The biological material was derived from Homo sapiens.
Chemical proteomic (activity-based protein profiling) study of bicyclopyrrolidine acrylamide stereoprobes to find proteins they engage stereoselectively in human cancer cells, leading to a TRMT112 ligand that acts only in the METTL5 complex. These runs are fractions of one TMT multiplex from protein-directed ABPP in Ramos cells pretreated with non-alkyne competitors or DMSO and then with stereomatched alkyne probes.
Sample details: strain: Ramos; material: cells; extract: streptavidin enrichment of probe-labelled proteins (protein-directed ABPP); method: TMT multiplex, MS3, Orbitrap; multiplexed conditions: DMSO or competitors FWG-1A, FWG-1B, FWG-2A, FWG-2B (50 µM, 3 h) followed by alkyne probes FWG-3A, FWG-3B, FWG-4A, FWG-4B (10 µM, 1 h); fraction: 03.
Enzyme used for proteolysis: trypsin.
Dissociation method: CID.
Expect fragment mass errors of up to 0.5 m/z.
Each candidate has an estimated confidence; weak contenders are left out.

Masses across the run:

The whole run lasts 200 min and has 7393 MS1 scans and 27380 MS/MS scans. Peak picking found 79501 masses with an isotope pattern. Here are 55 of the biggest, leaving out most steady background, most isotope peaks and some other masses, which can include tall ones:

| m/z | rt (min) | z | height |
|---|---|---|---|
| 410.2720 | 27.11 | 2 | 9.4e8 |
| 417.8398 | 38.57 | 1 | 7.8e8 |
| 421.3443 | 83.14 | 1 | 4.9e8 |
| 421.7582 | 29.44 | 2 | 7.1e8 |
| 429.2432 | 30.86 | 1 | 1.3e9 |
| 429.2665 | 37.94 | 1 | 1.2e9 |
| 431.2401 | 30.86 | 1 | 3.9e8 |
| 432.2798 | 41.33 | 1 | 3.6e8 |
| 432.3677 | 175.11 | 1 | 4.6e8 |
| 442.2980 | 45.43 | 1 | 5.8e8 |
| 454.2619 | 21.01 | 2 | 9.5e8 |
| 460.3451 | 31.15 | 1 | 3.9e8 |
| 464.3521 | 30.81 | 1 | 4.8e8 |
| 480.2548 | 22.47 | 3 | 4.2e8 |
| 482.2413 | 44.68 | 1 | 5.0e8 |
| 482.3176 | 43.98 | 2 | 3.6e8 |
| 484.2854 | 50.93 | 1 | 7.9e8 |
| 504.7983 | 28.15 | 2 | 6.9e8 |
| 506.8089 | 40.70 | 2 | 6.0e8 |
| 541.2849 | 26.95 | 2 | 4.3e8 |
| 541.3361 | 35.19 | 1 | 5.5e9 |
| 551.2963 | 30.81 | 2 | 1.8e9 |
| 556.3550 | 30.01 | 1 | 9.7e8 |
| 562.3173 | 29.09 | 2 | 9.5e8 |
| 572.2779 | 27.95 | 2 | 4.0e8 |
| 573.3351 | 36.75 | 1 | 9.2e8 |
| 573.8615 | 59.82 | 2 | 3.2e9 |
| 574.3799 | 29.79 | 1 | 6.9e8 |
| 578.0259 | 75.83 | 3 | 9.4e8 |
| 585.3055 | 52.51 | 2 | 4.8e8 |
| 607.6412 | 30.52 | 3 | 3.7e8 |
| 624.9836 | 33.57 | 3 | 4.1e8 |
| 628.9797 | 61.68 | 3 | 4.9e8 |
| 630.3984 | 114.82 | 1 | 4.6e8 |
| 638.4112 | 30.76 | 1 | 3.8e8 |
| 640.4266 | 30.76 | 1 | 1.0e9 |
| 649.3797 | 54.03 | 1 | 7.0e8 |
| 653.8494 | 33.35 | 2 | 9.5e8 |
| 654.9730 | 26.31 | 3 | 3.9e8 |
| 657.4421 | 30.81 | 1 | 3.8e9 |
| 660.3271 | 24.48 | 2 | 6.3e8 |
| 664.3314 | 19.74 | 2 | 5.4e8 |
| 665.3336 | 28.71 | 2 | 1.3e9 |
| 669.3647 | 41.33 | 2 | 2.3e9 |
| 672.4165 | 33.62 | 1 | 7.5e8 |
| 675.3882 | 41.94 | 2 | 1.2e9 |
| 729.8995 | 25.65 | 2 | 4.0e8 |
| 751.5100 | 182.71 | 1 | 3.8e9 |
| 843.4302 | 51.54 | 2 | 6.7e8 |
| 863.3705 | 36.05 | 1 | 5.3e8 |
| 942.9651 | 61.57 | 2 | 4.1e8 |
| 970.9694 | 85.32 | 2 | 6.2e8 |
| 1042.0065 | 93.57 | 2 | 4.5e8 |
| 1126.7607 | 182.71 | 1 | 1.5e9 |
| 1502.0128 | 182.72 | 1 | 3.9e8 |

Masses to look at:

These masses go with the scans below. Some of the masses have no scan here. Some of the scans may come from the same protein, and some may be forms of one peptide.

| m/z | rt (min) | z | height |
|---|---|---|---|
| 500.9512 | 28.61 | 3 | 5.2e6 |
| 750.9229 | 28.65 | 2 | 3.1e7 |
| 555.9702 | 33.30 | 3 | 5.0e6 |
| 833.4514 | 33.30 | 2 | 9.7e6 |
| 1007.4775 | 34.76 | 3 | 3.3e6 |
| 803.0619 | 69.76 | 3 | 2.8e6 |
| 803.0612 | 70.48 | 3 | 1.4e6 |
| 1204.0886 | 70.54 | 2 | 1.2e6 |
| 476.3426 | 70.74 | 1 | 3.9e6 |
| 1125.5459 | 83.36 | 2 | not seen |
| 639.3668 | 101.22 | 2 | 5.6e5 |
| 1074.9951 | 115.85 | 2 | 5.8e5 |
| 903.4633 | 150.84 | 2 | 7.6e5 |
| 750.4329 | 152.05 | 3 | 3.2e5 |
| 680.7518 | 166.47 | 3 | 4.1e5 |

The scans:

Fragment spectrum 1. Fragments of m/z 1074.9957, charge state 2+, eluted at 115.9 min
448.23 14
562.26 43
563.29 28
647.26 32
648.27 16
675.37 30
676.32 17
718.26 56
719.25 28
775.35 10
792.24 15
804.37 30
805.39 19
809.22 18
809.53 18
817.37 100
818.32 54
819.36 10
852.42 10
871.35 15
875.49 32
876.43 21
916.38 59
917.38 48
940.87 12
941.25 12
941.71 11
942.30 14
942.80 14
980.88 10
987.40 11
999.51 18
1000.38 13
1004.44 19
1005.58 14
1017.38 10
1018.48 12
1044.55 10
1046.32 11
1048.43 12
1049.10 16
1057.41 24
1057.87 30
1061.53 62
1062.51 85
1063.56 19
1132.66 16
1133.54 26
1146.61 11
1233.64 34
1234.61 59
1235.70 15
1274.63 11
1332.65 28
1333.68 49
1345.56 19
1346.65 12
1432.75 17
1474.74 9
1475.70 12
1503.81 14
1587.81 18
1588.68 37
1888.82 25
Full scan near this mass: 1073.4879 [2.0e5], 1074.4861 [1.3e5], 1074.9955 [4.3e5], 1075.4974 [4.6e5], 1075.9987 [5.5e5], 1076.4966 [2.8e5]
Fragment matches: 562.26 -> y4, 675.37 -> y5 +L, 804.37 -> y6 +E, 875.49 -> y7 +A, 1004.44 -> y8 +E, 1061.53 -> y9 +G, 1132.66 -> y10 +A, 1233.64 -> y11 +T, 1332.65 -> y12 +V, 647.26 -> b6, 718.26 -> b7 +A, 817.37 -> b8 +V, 916.38 -> b9 +V, 1017.38 -> b10 +T, 1274.63 -> b13 +AGE, 1345.56 -> b14 +A, 1474.74 -> b15 +E, 1587.81 -> b16 +L, 987.40 -> y8-NH3, 1044.55 -> y9-NH3, 999.51 -> b10-H2O, 448.23 -> y3 or b3, 648.27 -> b6 M+1, 676.32 -> y5 M+1, 719.25 -> b7 M+1, 805.39 -> y6 M+1, 818.32 -> b8 M+1, 876.43 -> y7 M+1, 1000.38 -> b10-H2O M+1, 1005.58 -> y8 M+1, 1346.65 -> b14 M+1
Rank 1: (ac)-M(ox)EEAGAAVVTAGEAELNWSR
Reliability: 0.99
Source protein: Leucine-rich repeat-containing protein 58 (LRRC58, Q96CX6)

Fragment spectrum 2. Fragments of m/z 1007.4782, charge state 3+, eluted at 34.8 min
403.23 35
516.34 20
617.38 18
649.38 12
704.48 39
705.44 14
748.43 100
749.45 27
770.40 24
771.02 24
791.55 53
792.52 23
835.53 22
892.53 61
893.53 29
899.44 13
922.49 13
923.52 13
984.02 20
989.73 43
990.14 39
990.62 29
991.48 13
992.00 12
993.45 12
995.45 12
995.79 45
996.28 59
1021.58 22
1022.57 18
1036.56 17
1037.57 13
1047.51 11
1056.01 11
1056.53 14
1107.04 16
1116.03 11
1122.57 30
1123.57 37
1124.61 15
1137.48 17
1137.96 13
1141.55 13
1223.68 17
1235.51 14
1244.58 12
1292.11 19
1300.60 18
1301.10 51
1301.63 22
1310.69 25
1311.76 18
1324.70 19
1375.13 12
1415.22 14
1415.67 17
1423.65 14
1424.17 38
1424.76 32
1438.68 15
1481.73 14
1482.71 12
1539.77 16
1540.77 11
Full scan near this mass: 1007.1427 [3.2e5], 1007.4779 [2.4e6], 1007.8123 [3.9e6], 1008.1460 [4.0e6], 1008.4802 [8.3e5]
Fragment matches: 403.23 -> y3 +EVR, 516.34 -> y4 +L, 617.38 -> y5 +T, 704.48 -> y6 +S, 791.55 -> y7 +S, 892.53 -> y8 +T, 1021.58 -> y9 +E, 1122.57 -> y10 +T, 1223.68 -> y11 +T, 1310.69 -> y12 +S, 1424.76 -> y13 +N, 1481.73 -> y14 +G, 1301.63 -> y25++, 649.38 -> b3 +(tmtpro)-NET, 748.43 -> b4 +V, 835.53 -> b5 +S, 922.49 -> b6 +S, 1036.56 -> b7 +N, 1123.57 -> b8 +S, 1324.70 -> b10 +SN, 1438.68 -> b11 +N, 1539.77 -> b12 +T, 899.44 -> b15++ +GNS, 1423.65 -> b25++, 984.02 -> y19-H2O++, 1056.01 -> b18-H2O++, 1300.60 -> b23-H2O++, 705.44 -> y6 M+1, 749.45 -> b4 M+1, 792.52 -> y7 M+1, 893.53 -> y8 M+1, 1022.57 -> y9 M+1, 1037.57 -> b7 M+1, 1124.61 -> b8 M+1, 1311.76 -> y12 M+1, 1482.71 -> y14 M+1, 1540.77 -> b12 M+1
Rank 1: (tmtpro)-NETVSSNSSNNTGNSTTETSSTLEVR
Reliability: 0.99
Source protein: Spermatid perinuclear RNA-binding protein (STRBP, Q96SI9)

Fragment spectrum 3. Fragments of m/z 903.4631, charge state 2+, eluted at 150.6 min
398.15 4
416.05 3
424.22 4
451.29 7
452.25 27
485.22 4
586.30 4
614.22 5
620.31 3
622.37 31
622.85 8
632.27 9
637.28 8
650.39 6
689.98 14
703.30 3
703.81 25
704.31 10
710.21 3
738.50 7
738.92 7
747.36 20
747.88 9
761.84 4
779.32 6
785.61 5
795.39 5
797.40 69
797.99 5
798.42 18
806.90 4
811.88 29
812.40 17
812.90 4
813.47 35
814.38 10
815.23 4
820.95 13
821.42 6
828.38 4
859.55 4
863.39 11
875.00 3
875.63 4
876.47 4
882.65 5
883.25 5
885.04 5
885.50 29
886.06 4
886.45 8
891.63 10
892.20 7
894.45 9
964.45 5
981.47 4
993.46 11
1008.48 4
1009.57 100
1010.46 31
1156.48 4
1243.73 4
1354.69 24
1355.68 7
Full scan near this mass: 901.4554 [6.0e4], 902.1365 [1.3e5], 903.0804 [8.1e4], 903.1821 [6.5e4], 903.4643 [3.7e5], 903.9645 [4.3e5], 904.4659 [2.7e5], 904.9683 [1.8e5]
Fragment matches: 797.40 -> y6, 993.46 -> y8 +PV, 1156.48 -> y9 +Y, 1354.69 -> y11 +PT, 452.25 -> b1 +(tmtpro)-F, 650.39 -> b3 +PT, 813.47 -> b4 +Y, 1009.57 -> b6 +PV, 1243.73 -> b8 +PH, 703.81 -> b9++ +Y, 747.36 -> b10++ +S, 820.95 -> b11++ +F, 779.32 -> y6-H2O, 632.27 -> b3-H2O, 795.39 -> b4-H2O, 424.22 -> a1, 622.37 -> a3, 882.65 -> a5, 894.45 -> precursor-H2O++, 814.38 -> b4 M+1, 1010.46 -> b6 M+1, 1355.68 -> y11 M+1
Rank 1: (tmtpro)-FPTYPVPHYSFF
Reliability: 0.99
Source protein: Spermatid perinuclear RNA-binding protein (STRBP, Q96SI9)

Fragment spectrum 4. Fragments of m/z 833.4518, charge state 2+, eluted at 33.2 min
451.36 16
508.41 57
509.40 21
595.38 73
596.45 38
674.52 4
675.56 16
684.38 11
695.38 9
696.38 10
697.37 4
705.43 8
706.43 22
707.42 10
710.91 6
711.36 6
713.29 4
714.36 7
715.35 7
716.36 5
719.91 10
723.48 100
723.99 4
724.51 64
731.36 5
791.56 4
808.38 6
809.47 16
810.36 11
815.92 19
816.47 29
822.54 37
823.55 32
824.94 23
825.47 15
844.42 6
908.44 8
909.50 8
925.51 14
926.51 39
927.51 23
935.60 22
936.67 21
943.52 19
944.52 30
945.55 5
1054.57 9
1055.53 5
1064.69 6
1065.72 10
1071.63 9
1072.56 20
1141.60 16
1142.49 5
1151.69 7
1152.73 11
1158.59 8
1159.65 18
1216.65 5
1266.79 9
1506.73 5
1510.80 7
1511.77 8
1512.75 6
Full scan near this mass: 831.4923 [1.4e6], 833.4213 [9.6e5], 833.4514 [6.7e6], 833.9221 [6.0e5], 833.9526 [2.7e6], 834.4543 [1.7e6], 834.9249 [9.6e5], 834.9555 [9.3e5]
Fragment matches: 451.36 -> y1 +K(tmtpro), 508.41 -> y2 +G, 595.38 -> y3 +S, 723.48 -> y4 +Q, 822.54 -> y5 +V, 935.60 -> y6 +L, 1064.69 -> y7 +E, 1151.69 -> y8 +S, 731.36 -> b7, 844.42 -> b8 +L, 943.52 -> b9 +V, 1071.63 -> b10 +Q, 1158.59 -> b11 +S, 705.43 -> y4-H2O, 706.43 -> y4-NH3, 713.29 -> b7-H2O, 714.36 -> b7-NH3, 925.51 -> b9-H2O, 926.51 -> b9-NH3, 1054.57 -> b10-NH3, 1141.60 -> b11-NH3, 816.47 -> a8, 509.40 -> y2 M+1, 596.45 -> y3 M+1, 707.42 -> y4-NH3 M+1, 927.51 -> b9-NH3 M+1, 1055.53 -> b10-NH3 M+1, 1142.49 -> b11-NH3 M+1
Rank 1: EVATNSELVQSGK(tmtpro)
Reliability: 0.99
Source protein: Keratin, type I cytoskeletal 14 (KRT14, P02533) (or a close relative), a common contaminant

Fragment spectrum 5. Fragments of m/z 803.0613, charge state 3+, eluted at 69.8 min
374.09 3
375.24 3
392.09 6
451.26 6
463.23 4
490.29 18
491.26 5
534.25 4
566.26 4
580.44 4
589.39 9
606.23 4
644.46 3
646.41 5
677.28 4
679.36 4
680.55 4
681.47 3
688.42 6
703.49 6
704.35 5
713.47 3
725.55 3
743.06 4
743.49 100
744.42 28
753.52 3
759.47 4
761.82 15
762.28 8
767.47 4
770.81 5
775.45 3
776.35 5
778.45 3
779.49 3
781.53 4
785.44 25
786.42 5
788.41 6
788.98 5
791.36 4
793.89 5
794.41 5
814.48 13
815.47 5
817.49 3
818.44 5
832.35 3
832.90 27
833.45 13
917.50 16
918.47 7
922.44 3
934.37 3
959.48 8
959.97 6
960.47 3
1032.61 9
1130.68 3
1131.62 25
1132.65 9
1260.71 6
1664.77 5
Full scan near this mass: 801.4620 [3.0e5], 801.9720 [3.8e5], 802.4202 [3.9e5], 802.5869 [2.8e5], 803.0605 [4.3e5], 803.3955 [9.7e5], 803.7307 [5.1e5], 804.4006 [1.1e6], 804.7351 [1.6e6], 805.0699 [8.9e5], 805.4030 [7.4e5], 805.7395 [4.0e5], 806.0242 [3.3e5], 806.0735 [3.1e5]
Fragment matches: 743.49 -> y7, 814.48 -> y8 +A, 688.42 -> y13++, 703.49 -> b5, 818.44 -> b6 +D, 917.50 -> b7 +V, 1032.61 -> b8 +N(deam), 1131.62 -> b9 +V, 1260.71 -> b10 +E, 761.82 -> b12++ +M(ox)D, 1664.77 -> b14 +AA, 832.90 -> b14++, 679.36 -> y13-H2O++, 788.41 -> b13-H2O++, 490.29 -> y4 or b2, 589.39 -> y5 or b3, 959.48 -> y19++ or b17++, 744.42 -> y7 M+1, 815.47 -> y8 M+1, 918.47 -> b7 M+1, 1132.65 -> b9 M+1
Rank 1: (tmtpro)-GQVGGDVN(deam)VEM(ox)DAAPGVDLSR
Reliability: 0.80
Other contenders: (tmtpro)-GQ(deam)VGGDVNVEM(ox)DAAPGVDLSR (0.15)
These differ only in where the modification sits.
Source protein: Keratin, type I cytoskeletal 14 (KRT14, P02533) (or a close relative), a common contaminant

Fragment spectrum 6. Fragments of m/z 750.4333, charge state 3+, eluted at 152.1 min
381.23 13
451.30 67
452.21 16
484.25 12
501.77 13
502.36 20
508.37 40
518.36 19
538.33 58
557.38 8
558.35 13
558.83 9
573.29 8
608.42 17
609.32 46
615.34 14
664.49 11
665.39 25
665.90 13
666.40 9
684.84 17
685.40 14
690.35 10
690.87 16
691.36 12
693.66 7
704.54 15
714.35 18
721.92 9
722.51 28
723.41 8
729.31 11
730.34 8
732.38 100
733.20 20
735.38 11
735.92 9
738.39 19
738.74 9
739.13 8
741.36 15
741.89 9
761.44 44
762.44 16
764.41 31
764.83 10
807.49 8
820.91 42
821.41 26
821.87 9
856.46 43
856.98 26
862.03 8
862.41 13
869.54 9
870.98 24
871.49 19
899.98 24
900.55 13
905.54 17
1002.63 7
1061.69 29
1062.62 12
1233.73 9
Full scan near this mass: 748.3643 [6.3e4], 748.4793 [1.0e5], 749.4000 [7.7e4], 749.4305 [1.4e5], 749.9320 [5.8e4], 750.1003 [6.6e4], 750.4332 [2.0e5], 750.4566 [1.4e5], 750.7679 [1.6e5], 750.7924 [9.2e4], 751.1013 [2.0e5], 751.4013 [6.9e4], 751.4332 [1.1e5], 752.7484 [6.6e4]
Fragment matches: 451.30 -> y1 +K(tmtpro), 538.33 -> y2 +S, 609.32 -> y3 +A, 722.51 -> y4 +I, 869.54 -> y5 +F, 905.54 -> b5, 1061.69 -> b7 +GV, 1233.73 -> b9 +TA, 690.87 -> b10++ +M(ox), 764.41 -> b11++ +F, 820.91 -> b12++ +I, 856.46 -> b13++ +A, 608.42 -> b9-H2O++, 665.39 -> a3, 899.98 -> b14++ or y14++, 723.41 -> y4 M+1, 1062.62 -> b7 M+1
Rank 1: (tmtpro)-M(ox)LQLVGVTAM(ox)FIASK(tmtpro)
Reliability: 0.99
Source protein: G2/mitotic-specific cyclin-B1 (CCNB1, P14635)

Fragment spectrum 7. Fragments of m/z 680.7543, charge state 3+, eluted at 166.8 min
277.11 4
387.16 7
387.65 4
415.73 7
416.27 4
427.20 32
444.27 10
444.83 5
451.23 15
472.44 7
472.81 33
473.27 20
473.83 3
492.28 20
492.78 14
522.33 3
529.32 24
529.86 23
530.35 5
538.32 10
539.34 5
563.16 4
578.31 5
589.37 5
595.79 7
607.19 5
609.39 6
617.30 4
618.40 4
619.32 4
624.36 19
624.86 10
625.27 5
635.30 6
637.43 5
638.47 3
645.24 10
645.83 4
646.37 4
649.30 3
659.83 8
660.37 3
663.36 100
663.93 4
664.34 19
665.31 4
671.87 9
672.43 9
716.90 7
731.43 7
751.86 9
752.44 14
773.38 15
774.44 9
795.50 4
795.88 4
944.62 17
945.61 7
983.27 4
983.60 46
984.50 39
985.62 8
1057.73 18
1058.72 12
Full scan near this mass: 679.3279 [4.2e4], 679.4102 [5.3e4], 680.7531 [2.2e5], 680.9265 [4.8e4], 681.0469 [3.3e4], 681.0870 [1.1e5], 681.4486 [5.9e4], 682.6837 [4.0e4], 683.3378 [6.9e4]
Fragment matches: 451.23 -> y3 +LYR, 773.38 -> y6 +PPQ, 983.60 -> y8 +PL, 492.28 -> y8++, 618.40 -> b3 +(tmtpro)-TVL, 944.62 -> b7, 472.81 -> b7++, 1057.73 -> b8 +L, 529.32 -> b8++, 795.50 -> b13++, 774.44 -> y6 M+1, 945.61 -> b7 M+1, 1058.72 -> b8 M+1
Rank 1: (tmtpro)-TVLLVGGLPLPPQLYR
Reliability: 0.90
Source protein: Probable ATP-dependent RNA helicase DDX59 (DDX59, Q5T1V6)

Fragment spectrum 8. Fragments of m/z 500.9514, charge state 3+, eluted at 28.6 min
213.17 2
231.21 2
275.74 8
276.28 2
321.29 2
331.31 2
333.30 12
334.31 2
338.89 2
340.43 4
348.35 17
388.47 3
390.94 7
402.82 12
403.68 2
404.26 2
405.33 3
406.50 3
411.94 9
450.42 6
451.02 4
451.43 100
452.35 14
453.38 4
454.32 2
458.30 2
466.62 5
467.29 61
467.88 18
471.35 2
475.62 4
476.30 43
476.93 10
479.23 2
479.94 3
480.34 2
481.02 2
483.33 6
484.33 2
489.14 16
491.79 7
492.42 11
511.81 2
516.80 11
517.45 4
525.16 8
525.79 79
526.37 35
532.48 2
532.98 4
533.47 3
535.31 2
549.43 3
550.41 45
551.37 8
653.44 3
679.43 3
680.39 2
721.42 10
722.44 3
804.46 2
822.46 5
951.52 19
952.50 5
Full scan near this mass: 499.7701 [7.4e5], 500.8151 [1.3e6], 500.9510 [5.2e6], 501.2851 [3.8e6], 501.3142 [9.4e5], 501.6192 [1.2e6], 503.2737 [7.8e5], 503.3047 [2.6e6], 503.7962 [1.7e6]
Fragment matches: 451.43 -> y1 +K(tmtpro), 550.41 -> y2 +V, 679.43 -> y3 +E, 390.94 -> y4++ +T, 721.42 -> b4, 822.46 -> b5 +T, 411.94 -> b5++, 951.52 -> b6 +E, 476.30 -> b6++, 525.79 -> b7++ +V, 532.48 -> y2-H2O, 533.47 -> y2-NH3, 804.46 -> b5-H2O, 402.82 -> b5-H2O++, 467.29 -> b6-H2O++, 516.80 -> b7-H2O++, 452.35 -> y1 M+1, 551.37 -> y2 M+1, 722.44 -> b4 M+1, 952.50 -> b6 M+1
Rank 1: (tmtpro)-TEGETEVK(tmtpro)
Reliability: 0.99
Source protein: Spermatid perinuclear RNA-binding protein (STRBP, Q96SI9)

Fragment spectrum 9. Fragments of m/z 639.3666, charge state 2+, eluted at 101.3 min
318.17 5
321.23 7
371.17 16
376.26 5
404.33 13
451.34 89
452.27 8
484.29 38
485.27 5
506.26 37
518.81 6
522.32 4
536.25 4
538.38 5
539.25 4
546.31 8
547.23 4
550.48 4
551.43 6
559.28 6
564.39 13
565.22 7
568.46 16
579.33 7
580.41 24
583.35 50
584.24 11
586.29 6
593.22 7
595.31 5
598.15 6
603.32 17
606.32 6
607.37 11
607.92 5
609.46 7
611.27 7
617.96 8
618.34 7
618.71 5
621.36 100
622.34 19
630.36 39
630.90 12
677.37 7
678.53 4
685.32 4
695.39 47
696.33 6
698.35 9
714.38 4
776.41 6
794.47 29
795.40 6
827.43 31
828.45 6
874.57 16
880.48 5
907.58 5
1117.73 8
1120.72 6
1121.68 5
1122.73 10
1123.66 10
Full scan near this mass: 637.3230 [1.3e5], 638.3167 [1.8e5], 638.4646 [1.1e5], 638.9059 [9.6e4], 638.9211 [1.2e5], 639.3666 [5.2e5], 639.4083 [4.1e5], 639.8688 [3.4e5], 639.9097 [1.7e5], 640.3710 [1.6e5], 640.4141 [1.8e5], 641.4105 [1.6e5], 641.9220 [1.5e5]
Fragment matches: nothing assigned
Rank 1: no peptide assigned

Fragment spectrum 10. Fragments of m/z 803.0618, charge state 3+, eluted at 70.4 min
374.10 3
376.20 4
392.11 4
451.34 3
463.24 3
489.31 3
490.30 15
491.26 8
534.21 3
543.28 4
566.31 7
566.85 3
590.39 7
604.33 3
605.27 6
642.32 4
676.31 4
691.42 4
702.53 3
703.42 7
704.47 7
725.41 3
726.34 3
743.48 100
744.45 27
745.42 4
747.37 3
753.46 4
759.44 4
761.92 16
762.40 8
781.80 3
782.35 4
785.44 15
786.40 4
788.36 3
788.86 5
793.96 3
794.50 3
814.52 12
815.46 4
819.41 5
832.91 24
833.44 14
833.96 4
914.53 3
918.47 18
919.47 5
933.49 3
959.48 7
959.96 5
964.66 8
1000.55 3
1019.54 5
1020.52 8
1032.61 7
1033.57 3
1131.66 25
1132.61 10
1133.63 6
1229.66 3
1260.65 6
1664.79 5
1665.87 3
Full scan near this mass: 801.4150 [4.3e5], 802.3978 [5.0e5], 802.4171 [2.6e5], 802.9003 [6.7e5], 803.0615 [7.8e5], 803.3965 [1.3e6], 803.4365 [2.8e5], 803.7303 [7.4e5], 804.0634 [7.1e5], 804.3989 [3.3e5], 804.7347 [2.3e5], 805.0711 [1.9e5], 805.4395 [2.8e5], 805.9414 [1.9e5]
Fragment matches: 490.30 -> y4, 743.48 -> y7 +PGV, 814.52 -> y8 +A, 1000.55 -> y10 +DA, 590.39 -> b3 +(tmtpro)-GQ(deam)V, 704.47 -> b5 +GG, 819.41 -> b6 +D, 918.47 -> b7 +V, 1032.61 -> b8 +N, 1131.66 -> b9 +V, 1260.65 -> b10 +E, 761.92 -> b12++ +M(ox)D, 1664.79 -> b14 +AA, 832.91 -> b14++, 725.41 -> y7-H2O, 463.24 -> a2, 744.45 -> y7 M+1, 815.46 -> y8 M+1, 919.47 -> b7 M+1, 1033.57 -> b8 M+1, 1132.61 -> b9 M+1, 1665.87 -> b14 M+1
Rank 1: (tmtpro)-GQ(deam)VGGDVNVEM(ox)DAAPGVDLSR
Reliability: 0.98
Source protein: Keratin, type I cytoskeletal 14 (KRT14, P02533) (or a close relative), a common contaminant

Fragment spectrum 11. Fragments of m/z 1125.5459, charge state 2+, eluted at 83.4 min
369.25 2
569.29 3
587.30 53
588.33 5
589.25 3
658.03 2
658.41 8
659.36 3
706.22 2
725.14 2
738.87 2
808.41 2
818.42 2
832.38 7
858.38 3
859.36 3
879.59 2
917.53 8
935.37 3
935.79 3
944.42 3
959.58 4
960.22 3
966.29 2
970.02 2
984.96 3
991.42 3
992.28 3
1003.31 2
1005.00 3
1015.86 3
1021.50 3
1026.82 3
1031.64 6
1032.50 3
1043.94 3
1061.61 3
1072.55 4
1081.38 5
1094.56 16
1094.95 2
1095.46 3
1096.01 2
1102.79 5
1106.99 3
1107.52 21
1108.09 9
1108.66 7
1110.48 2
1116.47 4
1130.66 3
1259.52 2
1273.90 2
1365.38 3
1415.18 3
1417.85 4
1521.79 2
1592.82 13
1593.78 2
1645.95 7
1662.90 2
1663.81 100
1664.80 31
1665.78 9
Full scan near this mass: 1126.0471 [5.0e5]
Fragment matches: 587.30 -> y6, 658.41 -> y7 +A, 991.42 -> y10 +M(ox)DA, 818.42 -> b6, 917.53 -> b7 +V, 1031.64 -> b8 +N, 1130.66 -> b9 +V, 1521.79 -> b12 +EM(ox)D, 1592.82 -> b13 +A, 1663.81 -> b14 +A, 569.29 -> y6-H2O, 1645.95 -> b14-H2O, 588.33 -> y6 M+1, 659.36 -> y7 M+1, 1032.50 -> b8 M+1, 1593.78 -> b13 M+1, 1664.80 -> b14 M+1
Rank 1: (tmtpro)-GQVGGDVNVEM(ox)DAAPGVDLS
Reliability: 0.90
Source protein: Keratin, type I cytoskeletal 14 (KRT14, P02533) (or a close relative), a common contaminant

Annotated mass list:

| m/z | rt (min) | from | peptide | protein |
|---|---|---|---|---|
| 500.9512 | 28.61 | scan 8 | (tmtpro)-TEGETEVK(tmtpro) | STRBP |
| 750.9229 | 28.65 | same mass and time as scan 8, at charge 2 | (tmtpro)-TEGETEVK(tmtpro) | STRBP |
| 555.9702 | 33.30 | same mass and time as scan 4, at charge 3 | EVATNSELVQSGK(tmtpro) | KRT14 (or a close relative), a contaminant |
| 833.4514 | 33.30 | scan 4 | EVATNSELVQSGK(tmtpro) | KRT14 (or a close relative), a contaminant |
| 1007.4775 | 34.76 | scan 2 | (tmtpro)-NETVSSNSSNNTGNSTTETSSTLEVR | STRBP |
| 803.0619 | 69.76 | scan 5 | (tmtpro)-GQVGGDVN(deam)VEM(ox)DAAPGVDLSR (site uncertain) | KRT14 (or a close relative), a contaminant |
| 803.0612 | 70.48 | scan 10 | (tmtpro)-GQ(deam)VGGDVNVEM(ox)DAAPGVDLSR | KRT14 (or a close relative), a contaminant |
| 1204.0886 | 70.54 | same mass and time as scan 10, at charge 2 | (tmtpro)-GQ(deam)VGGDVNVEM(ox)DAAPGVDLSR | KRT14 (or a close relative), a contaminant |
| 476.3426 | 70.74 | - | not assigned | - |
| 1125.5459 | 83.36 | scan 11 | (tmtpro)-GQVGGDVNVEM(ox)DAAPGVDLS | KRT14 (or a close relative), a contaminant |
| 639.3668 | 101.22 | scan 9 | not assigned | - |
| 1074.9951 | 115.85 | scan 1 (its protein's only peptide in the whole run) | (ac)-M(ox)EEAGAAVVTAGEAELNWSR | LRRC58 (rests on one peptide) |
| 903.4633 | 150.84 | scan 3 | (tmtpro)-FPTYPVPHYSFF | STRBP |
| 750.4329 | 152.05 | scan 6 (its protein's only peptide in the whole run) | (tmtpro)-M(ox)LQLVGVTAM(ox)FIASK(tmtpro) | CCNB1 (rests on one peptide) |
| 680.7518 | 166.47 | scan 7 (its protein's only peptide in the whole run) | (tmtpro)-TVLLVGGLPLPPQLYR | DDX59 (rests on one peptide) |

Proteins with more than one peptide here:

- Scans 2, 3 and 8: 3 peptides of Spermatid perinuclear RNA-binding protein (STRBP, Q96SI9). These scans cover residues 58-65, 476-501 and 661-672 of its 672 residues.
- Scans 4, 5, 10 and 11: 3 peptides of Keratin, type I cytoskeletal 14 (KRT14, P02533), a common contaminant. These scans cover residues 262-282 and 316-328 of its 472 residues. 1 of the peptides could also come from a close relative.